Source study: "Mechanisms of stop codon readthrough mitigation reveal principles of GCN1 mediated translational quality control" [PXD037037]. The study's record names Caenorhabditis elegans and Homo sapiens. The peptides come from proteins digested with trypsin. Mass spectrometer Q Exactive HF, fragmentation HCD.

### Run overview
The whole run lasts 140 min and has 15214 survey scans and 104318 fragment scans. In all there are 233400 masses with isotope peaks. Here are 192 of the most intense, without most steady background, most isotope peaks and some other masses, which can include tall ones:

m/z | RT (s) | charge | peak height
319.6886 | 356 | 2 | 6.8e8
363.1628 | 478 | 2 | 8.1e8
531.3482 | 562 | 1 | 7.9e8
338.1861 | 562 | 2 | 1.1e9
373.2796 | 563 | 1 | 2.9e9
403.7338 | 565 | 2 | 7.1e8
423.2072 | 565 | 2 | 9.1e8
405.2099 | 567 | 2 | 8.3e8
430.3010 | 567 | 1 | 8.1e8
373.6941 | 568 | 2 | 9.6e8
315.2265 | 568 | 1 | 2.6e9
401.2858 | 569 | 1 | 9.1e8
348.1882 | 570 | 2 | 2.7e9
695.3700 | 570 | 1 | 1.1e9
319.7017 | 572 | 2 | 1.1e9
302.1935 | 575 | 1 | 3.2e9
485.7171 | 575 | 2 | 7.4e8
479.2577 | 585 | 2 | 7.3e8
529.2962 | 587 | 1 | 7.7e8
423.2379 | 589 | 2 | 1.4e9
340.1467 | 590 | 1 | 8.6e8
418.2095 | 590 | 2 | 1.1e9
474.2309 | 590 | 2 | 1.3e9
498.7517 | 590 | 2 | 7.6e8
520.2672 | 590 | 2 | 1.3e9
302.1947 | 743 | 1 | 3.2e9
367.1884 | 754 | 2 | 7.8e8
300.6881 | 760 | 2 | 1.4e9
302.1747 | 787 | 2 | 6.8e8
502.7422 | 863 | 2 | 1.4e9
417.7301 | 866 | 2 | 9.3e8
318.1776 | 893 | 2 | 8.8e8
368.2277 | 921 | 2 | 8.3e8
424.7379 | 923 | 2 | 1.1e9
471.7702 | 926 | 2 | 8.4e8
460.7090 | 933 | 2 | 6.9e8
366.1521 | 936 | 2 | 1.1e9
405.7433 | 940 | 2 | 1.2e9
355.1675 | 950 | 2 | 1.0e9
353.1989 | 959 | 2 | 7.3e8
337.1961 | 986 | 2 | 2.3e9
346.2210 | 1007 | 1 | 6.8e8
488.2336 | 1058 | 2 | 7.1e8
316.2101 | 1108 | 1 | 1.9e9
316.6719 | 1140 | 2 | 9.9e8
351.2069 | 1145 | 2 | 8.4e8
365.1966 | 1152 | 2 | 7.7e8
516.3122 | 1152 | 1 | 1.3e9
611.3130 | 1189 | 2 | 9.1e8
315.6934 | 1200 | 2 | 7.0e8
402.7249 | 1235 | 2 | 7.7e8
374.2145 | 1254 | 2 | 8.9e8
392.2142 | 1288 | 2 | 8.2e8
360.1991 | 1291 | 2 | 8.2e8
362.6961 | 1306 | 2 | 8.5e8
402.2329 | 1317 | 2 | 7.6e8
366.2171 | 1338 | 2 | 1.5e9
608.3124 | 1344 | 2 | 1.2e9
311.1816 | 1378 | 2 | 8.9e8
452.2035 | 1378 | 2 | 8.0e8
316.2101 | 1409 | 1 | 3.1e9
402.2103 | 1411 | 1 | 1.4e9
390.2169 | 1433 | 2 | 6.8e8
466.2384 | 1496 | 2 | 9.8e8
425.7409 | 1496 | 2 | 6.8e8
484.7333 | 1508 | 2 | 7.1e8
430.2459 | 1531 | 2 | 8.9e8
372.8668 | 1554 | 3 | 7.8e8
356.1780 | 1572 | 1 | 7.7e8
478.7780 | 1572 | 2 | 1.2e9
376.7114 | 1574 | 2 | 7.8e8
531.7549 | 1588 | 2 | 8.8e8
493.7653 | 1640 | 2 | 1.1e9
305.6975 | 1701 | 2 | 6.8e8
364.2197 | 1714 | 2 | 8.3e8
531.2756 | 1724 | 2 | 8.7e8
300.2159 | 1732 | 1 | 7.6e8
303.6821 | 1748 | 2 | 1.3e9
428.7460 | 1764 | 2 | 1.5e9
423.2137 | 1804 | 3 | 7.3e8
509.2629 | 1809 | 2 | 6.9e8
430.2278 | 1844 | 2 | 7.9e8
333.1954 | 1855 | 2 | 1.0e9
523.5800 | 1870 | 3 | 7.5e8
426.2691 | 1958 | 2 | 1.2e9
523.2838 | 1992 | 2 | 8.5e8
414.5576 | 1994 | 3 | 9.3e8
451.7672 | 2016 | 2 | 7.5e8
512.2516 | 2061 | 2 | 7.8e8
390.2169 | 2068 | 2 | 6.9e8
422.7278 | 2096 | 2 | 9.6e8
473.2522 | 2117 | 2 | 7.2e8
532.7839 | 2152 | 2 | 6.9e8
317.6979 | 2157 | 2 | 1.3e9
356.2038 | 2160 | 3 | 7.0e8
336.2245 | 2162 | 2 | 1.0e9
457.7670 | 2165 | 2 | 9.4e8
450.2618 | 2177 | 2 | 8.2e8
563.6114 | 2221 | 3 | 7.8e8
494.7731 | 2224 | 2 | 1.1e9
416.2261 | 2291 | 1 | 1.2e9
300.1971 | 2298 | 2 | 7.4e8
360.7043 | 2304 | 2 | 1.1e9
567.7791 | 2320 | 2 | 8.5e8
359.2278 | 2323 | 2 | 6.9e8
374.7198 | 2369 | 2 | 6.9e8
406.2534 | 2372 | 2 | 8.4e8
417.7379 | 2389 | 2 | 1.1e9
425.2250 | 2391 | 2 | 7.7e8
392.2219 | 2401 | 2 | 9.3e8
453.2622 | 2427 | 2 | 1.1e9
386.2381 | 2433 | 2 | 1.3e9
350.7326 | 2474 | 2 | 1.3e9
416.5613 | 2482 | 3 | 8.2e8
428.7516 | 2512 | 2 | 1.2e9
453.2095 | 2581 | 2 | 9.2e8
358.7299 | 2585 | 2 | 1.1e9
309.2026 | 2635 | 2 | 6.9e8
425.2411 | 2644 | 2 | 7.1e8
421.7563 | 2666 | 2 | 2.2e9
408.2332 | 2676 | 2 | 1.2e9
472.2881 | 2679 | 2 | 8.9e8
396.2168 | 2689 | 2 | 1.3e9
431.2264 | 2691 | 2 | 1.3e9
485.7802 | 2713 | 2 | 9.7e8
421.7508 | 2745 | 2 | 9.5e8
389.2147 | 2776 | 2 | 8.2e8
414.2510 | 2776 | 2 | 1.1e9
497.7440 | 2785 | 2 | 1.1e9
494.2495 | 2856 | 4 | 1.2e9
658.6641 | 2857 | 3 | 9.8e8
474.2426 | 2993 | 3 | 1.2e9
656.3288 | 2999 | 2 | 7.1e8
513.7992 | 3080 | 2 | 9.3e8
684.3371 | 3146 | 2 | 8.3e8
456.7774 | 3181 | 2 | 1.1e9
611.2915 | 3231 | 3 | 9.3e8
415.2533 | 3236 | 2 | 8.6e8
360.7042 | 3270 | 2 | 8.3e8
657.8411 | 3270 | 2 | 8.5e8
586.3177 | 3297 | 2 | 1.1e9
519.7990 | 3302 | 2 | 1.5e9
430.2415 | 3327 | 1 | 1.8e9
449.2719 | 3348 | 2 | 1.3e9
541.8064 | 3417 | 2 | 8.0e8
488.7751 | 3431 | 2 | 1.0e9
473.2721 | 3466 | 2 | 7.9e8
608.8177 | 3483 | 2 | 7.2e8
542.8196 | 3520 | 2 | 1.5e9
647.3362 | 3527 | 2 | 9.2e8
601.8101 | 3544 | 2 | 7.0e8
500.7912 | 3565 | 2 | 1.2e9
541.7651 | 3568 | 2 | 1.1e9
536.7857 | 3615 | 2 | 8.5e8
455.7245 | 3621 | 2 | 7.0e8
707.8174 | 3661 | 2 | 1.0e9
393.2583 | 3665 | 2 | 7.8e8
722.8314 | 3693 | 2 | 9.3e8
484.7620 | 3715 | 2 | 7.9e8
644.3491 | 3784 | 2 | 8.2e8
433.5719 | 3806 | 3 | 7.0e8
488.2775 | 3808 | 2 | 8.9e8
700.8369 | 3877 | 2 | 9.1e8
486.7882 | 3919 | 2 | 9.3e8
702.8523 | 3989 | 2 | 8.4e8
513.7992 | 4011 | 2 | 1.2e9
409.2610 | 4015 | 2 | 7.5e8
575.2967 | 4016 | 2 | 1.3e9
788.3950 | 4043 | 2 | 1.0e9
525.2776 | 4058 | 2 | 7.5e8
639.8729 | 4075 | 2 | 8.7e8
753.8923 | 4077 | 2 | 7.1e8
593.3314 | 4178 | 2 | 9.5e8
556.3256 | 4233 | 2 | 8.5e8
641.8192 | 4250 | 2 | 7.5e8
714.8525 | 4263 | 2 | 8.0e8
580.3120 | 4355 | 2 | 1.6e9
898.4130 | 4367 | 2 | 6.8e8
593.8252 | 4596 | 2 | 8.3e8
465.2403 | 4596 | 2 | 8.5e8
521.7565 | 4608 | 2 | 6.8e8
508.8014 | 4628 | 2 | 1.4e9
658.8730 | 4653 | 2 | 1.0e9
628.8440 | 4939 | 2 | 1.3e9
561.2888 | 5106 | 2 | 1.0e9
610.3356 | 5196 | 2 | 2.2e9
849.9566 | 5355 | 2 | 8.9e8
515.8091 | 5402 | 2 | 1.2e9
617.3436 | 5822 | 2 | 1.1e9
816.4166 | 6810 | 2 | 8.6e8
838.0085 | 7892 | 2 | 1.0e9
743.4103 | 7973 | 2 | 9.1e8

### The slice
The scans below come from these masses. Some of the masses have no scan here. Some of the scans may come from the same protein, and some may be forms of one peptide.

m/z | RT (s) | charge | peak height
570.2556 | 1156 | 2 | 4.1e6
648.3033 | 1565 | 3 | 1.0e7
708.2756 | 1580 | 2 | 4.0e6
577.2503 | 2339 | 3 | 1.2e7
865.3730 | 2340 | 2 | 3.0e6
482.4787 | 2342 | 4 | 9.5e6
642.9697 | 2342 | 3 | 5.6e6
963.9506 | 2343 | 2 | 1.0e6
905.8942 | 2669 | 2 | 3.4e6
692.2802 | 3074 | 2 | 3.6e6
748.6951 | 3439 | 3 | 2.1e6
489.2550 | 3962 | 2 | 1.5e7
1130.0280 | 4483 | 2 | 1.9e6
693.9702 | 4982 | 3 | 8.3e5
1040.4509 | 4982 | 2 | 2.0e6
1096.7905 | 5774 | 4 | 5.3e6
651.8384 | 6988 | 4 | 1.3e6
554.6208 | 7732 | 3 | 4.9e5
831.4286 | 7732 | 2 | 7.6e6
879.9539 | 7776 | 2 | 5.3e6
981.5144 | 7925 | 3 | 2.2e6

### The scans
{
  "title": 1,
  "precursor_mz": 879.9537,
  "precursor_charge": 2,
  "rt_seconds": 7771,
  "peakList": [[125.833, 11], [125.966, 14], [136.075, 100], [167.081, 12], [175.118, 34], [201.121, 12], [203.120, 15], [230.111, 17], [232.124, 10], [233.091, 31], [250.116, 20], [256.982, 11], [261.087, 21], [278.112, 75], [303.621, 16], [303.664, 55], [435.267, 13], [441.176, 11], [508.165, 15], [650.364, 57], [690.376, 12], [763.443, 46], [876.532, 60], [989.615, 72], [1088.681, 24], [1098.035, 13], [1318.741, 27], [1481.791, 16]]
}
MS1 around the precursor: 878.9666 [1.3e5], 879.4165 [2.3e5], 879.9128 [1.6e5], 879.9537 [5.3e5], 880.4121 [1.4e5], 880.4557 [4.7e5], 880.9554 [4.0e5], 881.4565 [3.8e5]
Fragment annotation: immonium Y = 136.075 | y1 = 175.118 | internal LS = 201.121 | a2 = 250.116 | b2-NH3 = 261.087 | b2 = 278.112 | y3 = 435.267 | b3 = 441.176 | internal NYDD = 508.165 | y5 = 650.364 | y6 = 763.443 | y7 = 876.532 | y8 = 989.615 | y9 = 1088.681 | y11 = 1318.741 | y12 = 1481.791
Sequence: YNYDDVLLLSQFIR
Posterior probability: 99%

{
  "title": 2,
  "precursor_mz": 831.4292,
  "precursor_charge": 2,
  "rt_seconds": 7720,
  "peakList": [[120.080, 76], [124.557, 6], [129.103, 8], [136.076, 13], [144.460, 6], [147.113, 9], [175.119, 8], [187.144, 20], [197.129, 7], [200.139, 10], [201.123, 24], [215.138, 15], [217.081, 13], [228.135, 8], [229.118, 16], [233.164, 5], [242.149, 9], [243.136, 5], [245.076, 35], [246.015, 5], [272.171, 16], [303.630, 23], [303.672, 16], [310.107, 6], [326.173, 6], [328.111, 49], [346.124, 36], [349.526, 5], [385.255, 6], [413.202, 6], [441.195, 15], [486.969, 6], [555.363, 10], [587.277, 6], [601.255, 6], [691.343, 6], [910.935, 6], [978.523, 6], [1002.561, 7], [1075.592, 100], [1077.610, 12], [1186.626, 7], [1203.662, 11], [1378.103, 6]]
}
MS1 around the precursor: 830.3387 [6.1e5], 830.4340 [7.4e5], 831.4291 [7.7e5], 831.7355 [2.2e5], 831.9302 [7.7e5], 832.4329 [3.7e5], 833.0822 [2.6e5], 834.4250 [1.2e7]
Fragment annotation: immonium F = 120.080 | y1 = 175.119 | internal TL-CO = 187.144 | internal TL-H2O = 197.129 | internal TL = 215.138 | a2 = 217.081 | internal LQ = 242.149 | b2 = 245.076 | y2 = 272.171 | b3-H2O = 328.111 | b3 = 346.124 | y3 = 385.255 | b4-H2O = 441.195 | y5 = 555.363 | b5 = 587.277 | internal PFFEGL = 691.343 | y8 = 978.523 | y9 = 1075.592 | y10-NH3 = 1186.626 | y10 = 1203.662
Sequence: DETLQPFFEGLLPR
Posterior probability: 99%

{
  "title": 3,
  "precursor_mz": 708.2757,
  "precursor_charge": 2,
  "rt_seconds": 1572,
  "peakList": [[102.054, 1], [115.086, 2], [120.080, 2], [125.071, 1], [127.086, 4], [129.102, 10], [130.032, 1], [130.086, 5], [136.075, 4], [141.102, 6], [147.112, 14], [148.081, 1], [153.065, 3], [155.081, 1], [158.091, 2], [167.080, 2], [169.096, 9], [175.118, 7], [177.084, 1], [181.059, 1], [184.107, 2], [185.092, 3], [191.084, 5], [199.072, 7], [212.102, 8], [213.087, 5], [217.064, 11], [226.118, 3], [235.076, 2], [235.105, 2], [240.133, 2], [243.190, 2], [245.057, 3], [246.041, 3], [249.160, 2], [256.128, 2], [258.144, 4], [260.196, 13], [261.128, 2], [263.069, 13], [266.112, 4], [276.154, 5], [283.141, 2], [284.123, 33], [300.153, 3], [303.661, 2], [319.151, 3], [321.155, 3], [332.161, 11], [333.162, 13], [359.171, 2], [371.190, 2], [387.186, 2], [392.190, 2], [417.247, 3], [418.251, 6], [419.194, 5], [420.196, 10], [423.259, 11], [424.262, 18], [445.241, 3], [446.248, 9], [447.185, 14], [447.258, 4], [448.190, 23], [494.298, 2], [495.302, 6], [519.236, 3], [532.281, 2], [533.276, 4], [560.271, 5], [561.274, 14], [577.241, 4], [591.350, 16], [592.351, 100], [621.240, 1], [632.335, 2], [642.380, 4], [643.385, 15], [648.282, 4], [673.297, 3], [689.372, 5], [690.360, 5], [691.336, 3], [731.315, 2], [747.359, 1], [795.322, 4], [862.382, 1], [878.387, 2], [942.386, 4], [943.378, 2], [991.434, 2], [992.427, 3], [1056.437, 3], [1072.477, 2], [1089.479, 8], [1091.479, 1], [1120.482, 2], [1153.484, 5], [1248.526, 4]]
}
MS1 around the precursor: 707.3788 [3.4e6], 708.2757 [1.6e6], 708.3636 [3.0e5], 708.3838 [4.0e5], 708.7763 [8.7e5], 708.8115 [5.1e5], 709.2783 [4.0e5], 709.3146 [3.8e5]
Fragment annotation: immonium E = 102.054 | immonium F = 120.080 | y1-H2O = 129.102 | y1-NH3 = 130.086 | y1 = 147.112 | b2-CH4SO = 199.072 | a2 = 235.076 | b2-H2O = 245.057 | y2-H2O = 258.144 | b2 = 263.069 | y2 = 276.154 | y3-H2O = 387.186 | y4 = 519.236 | y9++ = 577.241 | b5 = 621.240 | y5 = 648.282 | y6-CH4SO = 731.315 | y6 = 795.322 | y7-CH4SO = 878.387 | y7 = 942.386 | y8-CH4SO = 992.427 | y8 = 1056.437 | y9-CH4SO = 1089.479 | y9 = 1153.484
Sequence: M(ox)DPNFM(ox)ENEEK
Posterior probability: 90%

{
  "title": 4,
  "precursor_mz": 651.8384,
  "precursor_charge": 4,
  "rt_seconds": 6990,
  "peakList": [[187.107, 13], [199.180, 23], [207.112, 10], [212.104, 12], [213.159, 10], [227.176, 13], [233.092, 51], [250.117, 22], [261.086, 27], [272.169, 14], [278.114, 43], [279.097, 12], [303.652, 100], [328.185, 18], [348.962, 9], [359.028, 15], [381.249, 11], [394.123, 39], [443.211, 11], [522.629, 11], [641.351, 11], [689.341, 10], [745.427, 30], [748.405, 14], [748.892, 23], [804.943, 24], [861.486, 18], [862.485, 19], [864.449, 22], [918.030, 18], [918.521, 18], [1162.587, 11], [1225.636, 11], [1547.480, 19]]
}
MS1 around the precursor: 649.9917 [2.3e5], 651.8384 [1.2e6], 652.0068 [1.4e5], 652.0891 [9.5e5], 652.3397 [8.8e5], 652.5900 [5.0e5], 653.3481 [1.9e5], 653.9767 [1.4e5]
Fragment annotation: a2 = 250.117 | b2-NH3 = 261.086 | y2 = 272.169 | b2 = 278.114 | internal DVL = 328.185 | internal YDD = 394.123 | internal DDVL = 443.211 | y13++ = 748.405 | y14++ = 804.943 | y15++ = 861.486 | y8 = 864.449 | y16++ = 918.030
Sequence: YNYDDVLLLSQFIRPHGGMLPR
Posterior probability: 90%

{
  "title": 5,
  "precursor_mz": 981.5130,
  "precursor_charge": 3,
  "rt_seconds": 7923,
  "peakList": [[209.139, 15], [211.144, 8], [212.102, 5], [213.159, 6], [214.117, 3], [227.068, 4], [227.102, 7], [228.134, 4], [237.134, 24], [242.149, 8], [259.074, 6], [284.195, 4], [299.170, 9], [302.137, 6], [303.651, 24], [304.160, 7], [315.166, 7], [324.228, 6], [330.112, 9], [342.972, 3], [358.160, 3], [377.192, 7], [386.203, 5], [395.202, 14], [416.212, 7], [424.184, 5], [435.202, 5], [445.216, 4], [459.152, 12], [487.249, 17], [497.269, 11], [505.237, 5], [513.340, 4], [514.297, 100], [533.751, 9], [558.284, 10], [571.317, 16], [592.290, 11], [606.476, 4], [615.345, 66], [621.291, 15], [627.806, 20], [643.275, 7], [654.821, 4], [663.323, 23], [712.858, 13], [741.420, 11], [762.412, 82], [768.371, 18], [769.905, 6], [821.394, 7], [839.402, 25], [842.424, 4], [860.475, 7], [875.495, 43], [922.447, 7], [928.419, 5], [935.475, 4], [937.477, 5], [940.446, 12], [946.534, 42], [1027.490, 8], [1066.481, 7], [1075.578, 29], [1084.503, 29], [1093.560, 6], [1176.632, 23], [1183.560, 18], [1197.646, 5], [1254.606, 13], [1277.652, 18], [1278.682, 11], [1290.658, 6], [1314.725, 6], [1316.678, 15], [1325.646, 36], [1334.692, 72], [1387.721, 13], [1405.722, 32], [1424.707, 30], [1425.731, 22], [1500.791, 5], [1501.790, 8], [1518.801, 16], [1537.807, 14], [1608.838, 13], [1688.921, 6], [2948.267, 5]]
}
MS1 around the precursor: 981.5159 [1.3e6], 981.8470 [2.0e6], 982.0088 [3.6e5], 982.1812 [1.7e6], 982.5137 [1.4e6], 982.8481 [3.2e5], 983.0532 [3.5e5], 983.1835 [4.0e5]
Fragment annotation: a2 = 209.139 | internal PL = 211.144 | internal VL = 213.159 | internal PE = 227.102 | internal GVA = 228.134 | b2 = 237.134 | internal VAA = 242.149 | internal AVL = 284.195 | y5-H2O++ = 299.170 | y2 = 304.160 | internal SGVA = 315.166 | b4-H2O = 377.192 | b4 = 395.202 | y4-NH3 = 497.269 | b10-H2O++ = 505.237 | y4 = 514.297 | b11-H2O++ = 533.751 | b12++ = 592.290 | y5 = 615.345 | b6 = 621.291 | b13++ = 627.806 | b14++ = 663.323 | b15++ = 712.858 | y6 = 762.412 | b7 = 768.371 | b8-H2O = 821.394 | b8 = 839.402 | y7 = 875.495 | b9-H2O = 922.447 | b9 = 940.446 | y8 = 946.534 | b10 = 1027.490 | b11-H2O = 1066.481 | y9 = 1075.578 | b11 = 1084.503 | y10 = 1176.632 | b12 = 1183.560 | b13 = 1254.606 | y11 = 1277.652 | y12-H2O = 1316.678 | b14 = 1325.646 | y12 = 1334.692 | y13-H2O = 1387.721 | y13 = 1405.722 | b15 = 1424.707 | y14-H2O = 1500.791 | y14-NH3 = 1501.790 | y14 = 1518.801 | b16 = 1537.807 | b17 = 1608.838 | y16 = 1688.921
Sequence: HVSAPEFATSGVAAVLAGTTEAIFTPLER
Posterior probability: 99%

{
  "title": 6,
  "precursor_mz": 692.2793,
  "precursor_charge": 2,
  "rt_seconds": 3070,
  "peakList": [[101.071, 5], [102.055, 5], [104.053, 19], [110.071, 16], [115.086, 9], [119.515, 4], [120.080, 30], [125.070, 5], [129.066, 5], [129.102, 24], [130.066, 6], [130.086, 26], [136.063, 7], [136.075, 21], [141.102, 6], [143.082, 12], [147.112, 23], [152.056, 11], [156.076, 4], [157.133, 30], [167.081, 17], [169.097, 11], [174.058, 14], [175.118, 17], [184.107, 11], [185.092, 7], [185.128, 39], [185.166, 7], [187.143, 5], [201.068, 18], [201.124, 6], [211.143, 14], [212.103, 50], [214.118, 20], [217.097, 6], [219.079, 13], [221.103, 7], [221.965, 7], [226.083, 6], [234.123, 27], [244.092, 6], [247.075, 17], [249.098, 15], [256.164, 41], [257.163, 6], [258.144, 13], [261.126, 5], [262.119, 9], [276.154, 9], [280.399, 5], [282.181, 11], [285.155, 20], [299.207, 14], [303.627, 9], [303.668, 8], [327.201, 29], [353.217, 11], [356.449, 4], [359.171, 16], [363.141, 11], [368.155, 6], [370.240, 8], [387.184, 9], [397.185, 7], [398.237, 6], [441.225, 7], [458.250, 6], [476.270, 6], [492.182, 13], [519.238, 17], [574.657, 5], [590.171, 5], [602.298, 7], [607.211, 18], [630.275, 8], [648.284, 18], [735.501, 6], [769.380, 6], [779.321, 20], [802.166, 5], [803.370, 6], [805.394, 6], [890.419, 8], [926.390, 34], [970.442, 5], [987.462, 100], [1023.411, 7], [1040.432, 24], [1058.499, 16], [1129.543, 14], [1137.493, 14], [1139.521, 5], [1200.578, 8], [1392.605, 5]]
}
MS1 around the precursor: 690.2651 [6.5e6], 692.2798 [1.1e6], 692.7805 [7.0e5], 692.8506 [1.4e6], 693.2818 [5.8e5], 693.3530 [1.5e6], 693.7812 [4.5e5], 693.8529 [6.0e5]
Compared with scan 3, this peptide measures about 31.99 Da lighter. The peaks in common include scan 3's y1, y2, y4 and y5.
Fragment annotation: immonium E = 102.055 | immonium M = 104.053 | immonium F = 120.080 | y1-H2O = 129.102 | y1-NH3 = 130.086 | y1 = 147.112 | a2 = 219.079 | b2 = 247.075 | y2-H2O = 258.144 | y2 = 276.154 | internal PNF = 359.171 | y3-H2O = 387.184 | y4 = 519.238 | y5-H2O = 630.275 | y5 = 648.284 | y6 = 779.321 | y7 = 926.390 | y8-NH3 = 1023.411 | y8 = 1040.432 | y9 = 1137.493
Sequence: MDPNFMENEEK
Posterior probability: 99%

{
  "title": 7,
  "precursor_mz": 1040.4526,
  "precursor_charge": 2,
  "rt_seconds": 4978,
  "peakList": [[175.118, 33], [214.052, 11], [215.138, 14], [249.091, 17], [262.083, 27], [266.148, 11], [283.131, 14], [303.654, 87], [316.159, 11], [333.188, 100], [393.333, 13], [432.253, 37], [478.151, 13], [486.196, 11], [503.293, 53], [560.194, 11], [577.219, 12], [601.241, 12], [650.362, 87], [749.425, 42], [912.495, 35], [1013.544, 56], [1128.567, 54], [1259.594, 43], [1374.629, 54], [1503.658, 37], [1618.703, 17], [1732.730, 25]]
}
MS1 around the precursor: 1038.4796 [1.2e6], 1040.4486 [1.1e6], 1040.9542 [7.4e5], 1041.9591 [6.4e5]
Fragment annotation: y1 = 175.118 | internal TM(ox) = 249.091 | internal M(ox)N = 262.083 | y3-NH3 = 316.159 | y3 = 333.188 | y4 = 432.253 | y5 = 503.293 | b5-NH3 = 560.194 | b5 = 577.219 | y6 = 650.362 | y7 = 749.425 | y8 = 912.495 | y9 = 1013.544 | y10 = 1128.567 | y11 = 1259.594 | y12 = 1374.629 | y13 = 1503.658 | y14 = 1618.703 | y15 = 1732.730
Sequence: VTM(ox)NDEDMDTYVFAVGTR
Posterior probability: 99%

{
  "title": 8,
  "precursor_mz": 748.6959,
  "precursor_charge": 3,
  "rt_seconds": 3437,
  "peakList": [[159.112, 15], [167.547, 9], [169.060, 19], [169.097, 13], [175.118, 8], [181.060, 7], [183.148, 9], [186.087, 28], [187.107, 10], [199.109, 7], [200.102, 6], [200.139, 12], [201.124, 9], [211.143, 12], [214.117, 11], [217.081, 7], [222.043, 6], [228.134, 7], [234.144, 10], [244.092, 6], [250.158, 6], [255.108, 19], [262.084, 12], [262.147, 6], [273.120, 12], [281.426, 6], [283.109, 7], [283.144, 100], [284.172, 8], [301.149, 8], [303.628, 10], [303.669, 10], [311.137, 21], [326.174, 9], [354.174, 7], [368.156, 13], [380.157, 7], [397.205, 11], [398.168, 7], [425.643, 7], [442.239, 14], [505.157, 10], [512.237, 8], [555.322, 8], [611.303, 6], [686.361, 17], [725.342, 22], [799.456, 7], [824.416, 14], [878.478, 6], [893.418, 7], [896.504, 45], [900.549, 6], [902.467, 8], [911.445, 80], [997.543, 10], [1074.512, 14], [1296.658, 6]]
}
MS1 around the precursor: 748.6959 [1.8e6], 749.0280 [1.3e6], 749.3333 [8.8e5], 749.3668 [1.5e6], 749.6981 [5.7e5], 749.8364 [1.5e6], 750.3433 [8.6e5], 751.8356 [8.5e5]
Fragment annotation: b2-NH3 = 169.060 | b2 = 186.087 | b3-H2O = 255.108 | b3 = 273.120 | y2 = 284.172 | internal SVN = 301.149 | b4-H2O = 354.174 | y4 = 442.239 | y5 = 555.322 | y6 = 686.361 | y7 = 799.456 | y8-H2O = 878.478 | y8 = 896.504 | y9 = 997.543 | y12 = 1296.658
Sequence: GQSVNM(ox)TDVNGQTPLMLSAHK
Posterior probability: 99%

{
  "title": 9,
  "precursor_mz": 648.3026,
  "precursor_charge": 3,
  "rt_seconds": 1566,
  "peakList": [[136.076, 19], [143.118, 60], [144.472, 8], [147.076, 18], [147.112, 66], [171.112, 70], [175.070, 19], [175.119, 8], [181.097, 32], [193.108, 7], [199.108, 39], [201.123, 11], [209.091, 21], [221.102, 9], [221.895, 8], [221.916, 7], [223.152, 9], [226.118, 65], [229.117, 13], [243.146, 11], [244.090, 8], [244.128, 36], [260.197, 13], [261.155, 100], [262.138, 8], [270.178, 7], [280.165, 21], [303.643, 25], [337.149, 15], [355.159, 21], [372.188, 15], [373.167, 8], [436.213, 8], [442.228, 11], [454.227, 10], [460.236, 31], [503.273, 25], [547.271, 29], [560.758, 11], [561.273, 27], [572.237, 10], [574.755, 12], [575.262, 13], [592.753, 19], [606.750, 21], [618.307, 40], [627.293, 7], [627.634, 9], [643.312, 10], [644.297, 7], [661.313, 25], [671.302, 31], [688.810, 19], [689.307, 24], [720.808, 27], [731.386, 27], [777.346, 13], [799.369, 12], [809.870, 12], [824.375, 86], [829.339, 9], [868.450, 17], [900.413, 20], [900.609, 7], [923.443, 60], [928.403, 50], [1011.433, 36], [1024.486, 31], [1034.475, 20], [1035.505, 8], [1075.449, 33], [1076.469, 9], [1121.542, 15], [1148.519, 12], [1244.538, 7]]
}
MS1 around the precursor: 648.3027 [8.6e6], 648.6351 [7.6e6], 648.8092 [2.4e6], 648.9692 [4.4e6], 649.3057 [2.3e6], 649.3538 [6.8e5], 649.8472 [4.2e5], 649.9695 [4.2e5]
Fragment annotation: a2 = 143.118 | y1 = 147.112 | b2 = 171.112 | y2-H2O = 243.146 | y2-NH3 = 244.128 | y2 = 261.155 | y3-H2O = 372.188 | y3-NH3 = 373.167 | y4 = 503.273 | b10++ = 606.750 | y5 = 618.307 | a6 = 643.312 | b6 = 671.302 | b12++ = 720.808 | y6 = 731.386 | b13++ = 777.346 | b7 = 799.369 | y7 = 868.450 | a8 = 900.413 | b8 = 928.403 | b9 = 1075.449
Sequence: VANDRDQEM(ox)HIDLENK
Posterior probability: 99%

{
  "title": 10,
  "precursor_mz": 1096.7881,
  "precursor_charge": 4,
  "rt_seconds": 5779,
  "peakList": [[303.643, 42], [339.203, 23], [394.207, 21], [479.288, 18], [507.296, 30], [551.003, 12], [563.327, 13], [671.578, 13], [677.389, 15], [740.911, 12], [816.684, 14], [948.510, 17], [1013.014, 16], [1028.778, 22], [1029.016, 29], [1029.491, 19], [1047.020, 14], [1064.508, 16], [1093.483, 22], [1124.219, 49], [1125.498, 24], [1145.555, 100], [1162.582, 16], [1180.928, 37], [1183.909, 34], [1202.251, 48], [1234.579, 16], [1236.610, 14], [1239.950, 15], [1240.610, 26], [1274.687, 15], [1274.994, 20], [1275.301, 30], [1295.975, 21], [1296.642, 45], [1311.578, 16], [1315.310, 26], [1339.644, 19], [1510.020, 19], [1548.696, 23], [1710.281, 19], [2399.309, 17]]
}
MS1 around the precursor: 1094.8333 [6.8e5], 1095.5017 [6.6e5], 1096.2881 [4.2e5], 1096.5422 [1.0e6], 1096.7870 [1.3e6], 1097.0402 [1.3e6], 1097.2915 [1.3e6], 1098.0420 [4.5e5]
Fragment annotation: no ion series assigned
Sequence: not identified

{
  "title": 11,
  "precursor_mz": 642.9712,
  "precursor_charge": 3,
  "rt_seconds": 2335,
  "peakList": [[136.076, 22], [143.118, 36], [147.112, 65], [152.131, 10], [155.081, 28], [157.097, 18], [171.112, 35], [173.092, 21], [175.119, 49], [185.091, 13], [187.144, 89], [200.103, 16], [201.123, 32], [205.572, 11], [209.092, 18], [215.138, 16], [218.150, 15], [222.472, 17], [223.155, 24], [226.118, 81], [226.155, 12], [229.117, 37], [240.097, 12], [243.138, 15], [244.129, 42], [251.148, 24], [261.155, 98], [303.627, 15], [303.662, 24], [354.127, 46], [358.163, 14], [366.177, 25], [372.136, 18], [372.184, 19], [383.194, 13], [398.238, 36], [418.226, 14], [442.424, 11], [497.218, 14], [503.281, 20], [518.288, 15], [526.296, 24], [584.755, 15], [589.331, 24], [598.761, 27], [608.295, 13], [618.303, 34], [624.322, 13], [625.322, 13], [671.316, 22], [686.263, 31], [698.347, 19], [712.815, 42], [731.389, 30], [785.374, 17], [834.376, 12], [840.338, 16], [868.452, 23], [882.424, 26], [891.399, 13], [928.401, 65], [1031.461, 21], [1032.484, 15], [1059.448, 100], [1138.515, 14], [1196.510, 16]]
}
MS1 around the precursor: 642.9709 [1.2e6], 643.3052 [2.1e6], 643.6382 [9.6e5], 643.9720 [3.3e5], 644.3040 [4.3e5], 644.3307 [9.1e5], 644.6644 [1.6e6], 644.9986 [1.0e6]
Relative to scan 9, the neutral mass is about 15.99 Da lighter. Recurring here: scan 9's b6, b8, y1, y2, y4, y5, y6 and y7. Moved by the same mass, divided by the ion's charge: scan 9's b9 to 1059.448, b10++ to 598.761, b12++ to 712.815.
Fragment annotation: a2 = 143.118 | y1 = 147.112 | b2 = 171.112 | y4-H2O++ = 243.138 | y2-NH3 = 244.129 | y2 = 261.155 | internal DLE = 358.163 | internal HID = 366.177 | y3-H2O = 372.184 | internal MHID = 497.218 | y4 = 503.281 | b10++ = 598.761 | y5 = 618.303 | b6 = 671.316 | b12++ = 712.815 | y6 = 731.389 | y7 = 868.452 | b8 = 928.401 | a9 = 1031.461 | b9 = 1059.448 | b10 = 1196.510
Sequence: VANDRDQEMHIDLENK
Posterior probability: 99%

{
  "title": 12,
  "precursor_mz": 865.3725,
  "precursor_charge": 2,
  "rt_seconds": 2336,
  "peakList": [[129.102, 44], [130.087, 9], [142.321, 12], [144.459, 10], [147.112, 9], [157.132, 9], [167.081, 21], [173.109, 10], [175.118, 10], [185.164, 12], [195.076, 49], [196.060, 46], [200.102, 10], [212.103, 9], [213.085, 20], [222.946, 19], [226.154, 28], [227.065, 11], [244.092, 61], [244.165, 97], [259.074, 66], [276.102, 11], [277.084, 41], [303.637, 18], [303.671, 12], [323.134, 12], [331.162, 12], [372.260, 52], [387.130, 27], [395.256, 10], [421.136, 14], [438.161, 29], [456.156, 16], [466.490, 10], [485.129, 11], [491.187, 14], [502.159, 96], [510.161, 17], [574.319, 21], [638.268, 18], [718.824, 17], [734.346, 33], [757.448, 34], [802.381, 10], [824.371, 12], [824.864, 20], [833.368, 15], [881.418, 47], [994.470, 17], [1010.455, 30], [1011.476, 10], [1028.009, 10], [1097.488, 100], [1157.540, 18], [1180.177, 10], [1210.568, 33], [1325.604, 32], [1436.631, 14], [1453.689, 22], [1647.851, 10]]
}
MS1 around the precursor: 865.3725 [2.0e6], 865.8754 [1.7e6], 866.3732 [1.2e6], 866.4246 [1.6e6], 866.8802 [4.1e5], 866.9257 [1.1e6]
Fragment annotation: y1-H2O = 129.102 | y1-NH3 = 130.087 | y1 = 147.112 | b2-CH4SO = 213.085 | y2-H2O = 226.154 | internal QD = 244.092 | y2 = 244.165 | b2-H2O = 259.074 | internal M(ox)Q = 276.102 | b2 = 277.084 | internal SDK = 331.162 | y3 = 372.260 | b3-H2O = 387.130 | internal C(cam)SDK = 491.187 | b4-H2O = 502.159 | internal FC(cam)SD = 510.161 | y5 = 574.319 | y12-NH3++ = 718.824 | y6 = 734.346 | precursor-CH4SO++ = 833.368 | y7 = 881.418 | y8 = 1010.455 | y9 = 1097.488 | y10 = 1210.568 | y11 = 1325.604 | y12-NH3 = 1436.631
Sequence: EM(ox)QDLSEFC(cam)SDKPK
Posterior probability: 99%

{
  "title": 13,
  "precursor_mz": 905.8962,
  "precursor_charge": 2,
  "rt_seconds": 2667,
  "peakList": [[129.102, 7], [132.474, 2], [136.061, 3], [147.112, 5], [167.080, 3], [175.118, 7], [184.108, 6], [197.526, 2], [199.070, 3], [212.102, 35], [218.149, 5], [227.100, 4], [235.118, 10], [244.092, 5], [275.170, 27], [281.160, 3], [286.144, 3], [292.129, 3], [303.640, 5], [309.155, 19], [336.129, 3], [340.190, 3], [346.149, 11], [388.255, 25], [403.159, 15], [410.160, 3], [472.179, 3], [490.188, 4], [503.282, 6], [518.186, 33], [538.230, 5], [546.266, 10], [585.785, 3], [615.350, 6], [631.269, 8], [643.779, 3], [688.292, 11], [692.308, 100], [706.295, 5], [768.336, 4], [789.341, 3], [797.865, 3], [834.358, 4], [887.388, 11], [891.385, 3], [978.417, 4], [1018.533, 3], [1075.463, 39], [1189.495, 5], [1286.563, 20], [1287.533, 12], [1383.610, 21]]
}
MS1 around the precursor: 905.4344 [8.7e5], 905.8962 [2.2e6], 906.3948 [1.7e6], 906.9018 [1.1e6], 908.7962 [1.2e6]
Fragment annotation: y1 = 175.118 | internal PN-CO = 184.108 | b2-H2O = 199.070 | internal PN = 212.102 | a3 = 286.144 | internal PNP = 309.155 | b4-H2O = 410.160 | y9++ = 538.230 | y11++ = 643.779 | y5-NH3 = 688.292 | y12++ = 692.308 | y14-NH3++ = 789.341 | y14++ = 797.865 | y6 = 834.358 | y7 = 891.385 | y8 = 978.417 | y9 = 1075.463 | y10 = 1189.495 | y11 = 1286.563 | y12 = 1383.610
Sequence: ESPNPPNPSGQ(deam)C(cam)PIC(cam)R
Posterior probability: 35%

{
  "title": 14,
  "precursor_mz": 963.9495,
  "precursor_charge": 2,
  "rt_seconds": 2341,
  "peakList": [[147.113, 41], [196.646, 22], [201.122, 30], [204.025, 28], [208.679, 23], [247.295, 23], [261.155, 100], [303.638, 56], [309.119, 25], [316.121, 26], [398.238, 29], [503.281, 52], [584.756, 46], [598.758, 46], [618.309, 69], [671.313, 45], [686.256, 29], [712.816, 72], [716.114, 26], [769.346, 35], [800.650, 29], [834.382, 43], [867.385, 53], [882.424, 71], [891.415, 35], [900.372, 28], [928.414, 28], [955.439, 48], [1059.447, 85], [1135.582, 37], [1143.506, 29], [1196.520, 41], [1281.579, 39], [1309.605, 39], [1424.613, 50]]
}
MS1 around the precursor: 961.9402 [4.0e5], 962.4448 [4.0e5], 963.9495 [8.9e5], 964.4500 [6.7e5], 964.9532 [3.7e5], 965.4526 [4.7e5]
Same neutral mass as scan 11, in a different charge state and at about the same time. Recurring here: scan 11's b9, b10, b10++, b12++, y1, y2, y4 and y5.
Fragment annotation: y1 = 147.113 | y2 = 261.155 | y4 = 503.281 | b10++ = 598.758 | y5 = 618.309 | b6 = 671.313 | b12++ = 712.816 | b13++ = 769.346 | b8 = 928.414 | precursor-NH3++ = 955.439 | b9 = 1059.447 | b10 = 1196.520 | b11 = 1309.605 | b12 = 1424.613
Sequence: VANDRDQEMHIDLENK
Posterior probability: 99%

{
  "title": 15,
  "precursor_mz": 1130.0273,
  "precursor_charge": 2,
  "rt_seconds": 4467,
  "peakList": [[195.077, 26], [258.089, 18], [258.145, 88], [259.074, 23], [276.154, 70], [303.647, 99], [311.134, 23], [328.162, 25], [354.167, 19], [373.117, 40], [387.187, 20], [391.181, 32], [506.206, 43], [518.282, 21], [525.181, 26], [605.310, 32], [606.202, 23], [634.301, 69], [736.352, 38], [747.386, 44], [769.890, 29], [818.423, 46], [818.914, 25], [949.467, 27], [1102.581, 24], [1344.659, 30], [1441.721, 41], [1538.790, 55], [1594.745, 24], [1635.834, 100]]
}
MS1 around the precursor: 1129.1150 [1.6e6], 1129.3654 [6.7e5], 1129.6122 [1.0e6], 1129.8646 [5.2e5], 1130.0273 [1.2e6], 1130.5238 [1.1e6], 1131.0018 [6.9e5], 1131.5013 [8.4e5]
Fragment annotation: b2-H2O = 258.089 | y2-H2O = 258.145 | b2-NH3 = 259.074 | y2 = 276.154 | b3-NH3 = 373.117 | y3-H2O = 387.187 | y4 = 518.282 | y5 = 605.310 | b5-H2O = 606.202 | y6 = 736.352 | y15++ = 769.890 | y16++ = 818.423 | y10 = 1102.581 | y13 = 1344.659 | y14 = 1441.721 | y15 = 1538.790 | y16 = 1635.834
Sequence: QM(ox)NM(ox)SPPPGNAGPVIMSIEEK
Posterior probability: 90%

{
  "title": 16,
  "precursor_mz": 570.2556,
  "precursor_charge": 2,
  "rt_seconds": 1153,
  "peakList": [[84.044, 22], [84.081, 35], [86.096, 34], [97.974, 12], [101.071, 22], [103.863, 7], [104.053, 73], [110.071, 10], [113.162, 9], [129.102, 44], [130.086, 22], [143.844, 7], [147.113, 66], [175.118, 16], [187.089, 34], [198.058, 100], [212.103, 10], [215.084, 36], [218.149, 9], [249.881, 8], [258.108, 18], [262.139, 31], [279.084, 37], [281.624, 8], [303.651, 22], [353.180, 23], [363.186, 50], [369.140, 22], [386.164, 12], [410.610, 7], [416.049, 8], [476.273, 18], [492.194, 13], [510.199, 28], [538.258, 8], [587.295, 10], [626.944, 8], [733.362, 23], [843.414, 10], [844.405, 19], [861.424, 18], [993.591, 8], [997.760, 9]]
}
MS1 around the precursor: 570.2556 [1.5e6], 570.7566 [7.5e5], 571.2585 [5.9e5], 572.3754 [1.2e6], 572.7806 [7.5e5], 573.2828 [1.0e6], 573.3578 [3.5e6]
Fragment annotation: immonium E-H2O = 84.044 | immonium K-NH3 = 84.081 | immonium L/I = 86.096 | immonium Q = 101.071 | immonium M = 104.053 | y1-H2O = 129.102 | y1-NH3 = 130.086 | y1 = 147.113 | b2-CH4SO = 215.084 | internal QE = 258.108 | y2 = 262.139 | b2 = 279.084 | y3 = 363.186 | internal QEQ = 386.164 | y4 = 476.273 | precursor-CH4SO++ = 538.258 | y5-NH3 = 587.295 | y6 = 733.362 | y7-H2O = 843.414 | y7-NH3 = 844.405 | y7 = 861.424
Sequence: M(ox)MQEQITDK
Posterior probability: 55%
Alternative assignments: MM(ox)QEQITDK - 40%

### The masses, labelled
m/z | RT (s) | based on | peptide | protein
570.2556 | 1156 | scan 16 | M(ox)MQEQITDK (site uncertain) | CWC22
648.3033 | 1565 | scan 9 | VANDRDQEM(ox)HIDLENK | CWC22
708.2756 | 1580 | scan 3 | M(ox)DPNFM(ox)ENEEK | CWC22
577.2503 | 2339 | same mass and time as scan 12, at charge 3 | EM(ox)QDLSEFC(cam)SDKPK | CCDC47
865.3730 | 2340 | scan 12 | EM(ox)QDLSEFC(cam)SDKPK | CCDC47
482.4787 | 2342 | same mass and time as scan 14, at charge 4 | VANDRDQEMHIDLENK | CWC22
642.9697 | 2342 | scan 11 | VANDRDQEMHIDLENK | CWC22
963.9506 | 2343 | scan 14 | VANDRDQEMHIDLENK | CWC22
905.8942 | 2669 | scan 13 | ESPNPPNPSGQ(deam)C(cam)PIC(cam)R (only a guess) | MRPS18A, if the peptide is right
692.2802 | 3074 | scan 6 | MDPNFMENEEK | CWC22
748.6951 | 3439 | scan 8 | GQSVNM(ox)TDVNGQTPLMLSAHK | ZDHHC13
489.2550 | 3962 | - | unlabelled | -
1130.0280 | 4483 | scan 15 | QM(ox)NM(ox)SPPPGNAGPVIMSIEEK | PABPN1 (or a close relative)
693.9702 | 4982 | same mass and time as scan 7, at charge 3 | VTM(ox)NDEDMDTYVFAVGTR | CCDC47
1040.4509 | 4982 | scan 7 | VTM(ox)NDEDMDTYVFAVGTR | CCDC47
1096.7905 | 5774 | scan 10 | unlabelled | -
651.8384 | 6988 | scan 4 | YNYDDVLLLSQFIRPHGGMLPR | MRPS18A
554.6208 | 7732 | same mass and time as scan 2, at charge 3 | DETLQPFFEGLLPR | CWC22
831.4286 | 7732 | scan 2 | DETLQPFFEGLLPR | CWC22
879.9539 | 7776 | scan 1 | YNYDDVLLLSQFIR | MRPS18A
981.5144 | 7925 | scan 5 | HVSAPEFATSGVAAVLAGTTEAIFTPLER | SLC25A51

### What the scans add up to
- Scans 1 and 4: 2 peptides of Large ribosomal subunit protein mL66 (MRPS18A, Q9NVS2, Homo sapiens). These scans cover residues 81-102 of its 196 residues. Scan 13 may belong here too.
- Scans 2, 3, 6, 9, 11, 14 and 16: 4 peptides of Pre-mRNA-splicing factor CWC22 homolog (CWC22, Q9HCG8, Homo sapiens). These scans cover residues 141-149, 387-397, 605-618 and 800-815 of its 908 residues.
- Scans 7 and 12: 2 peptides of PAT complex subunit CCDC47 (CCDC47, Q96A33, Homo sapiens). These scans cover residues 249-266 and 275-288 of its 483 residues.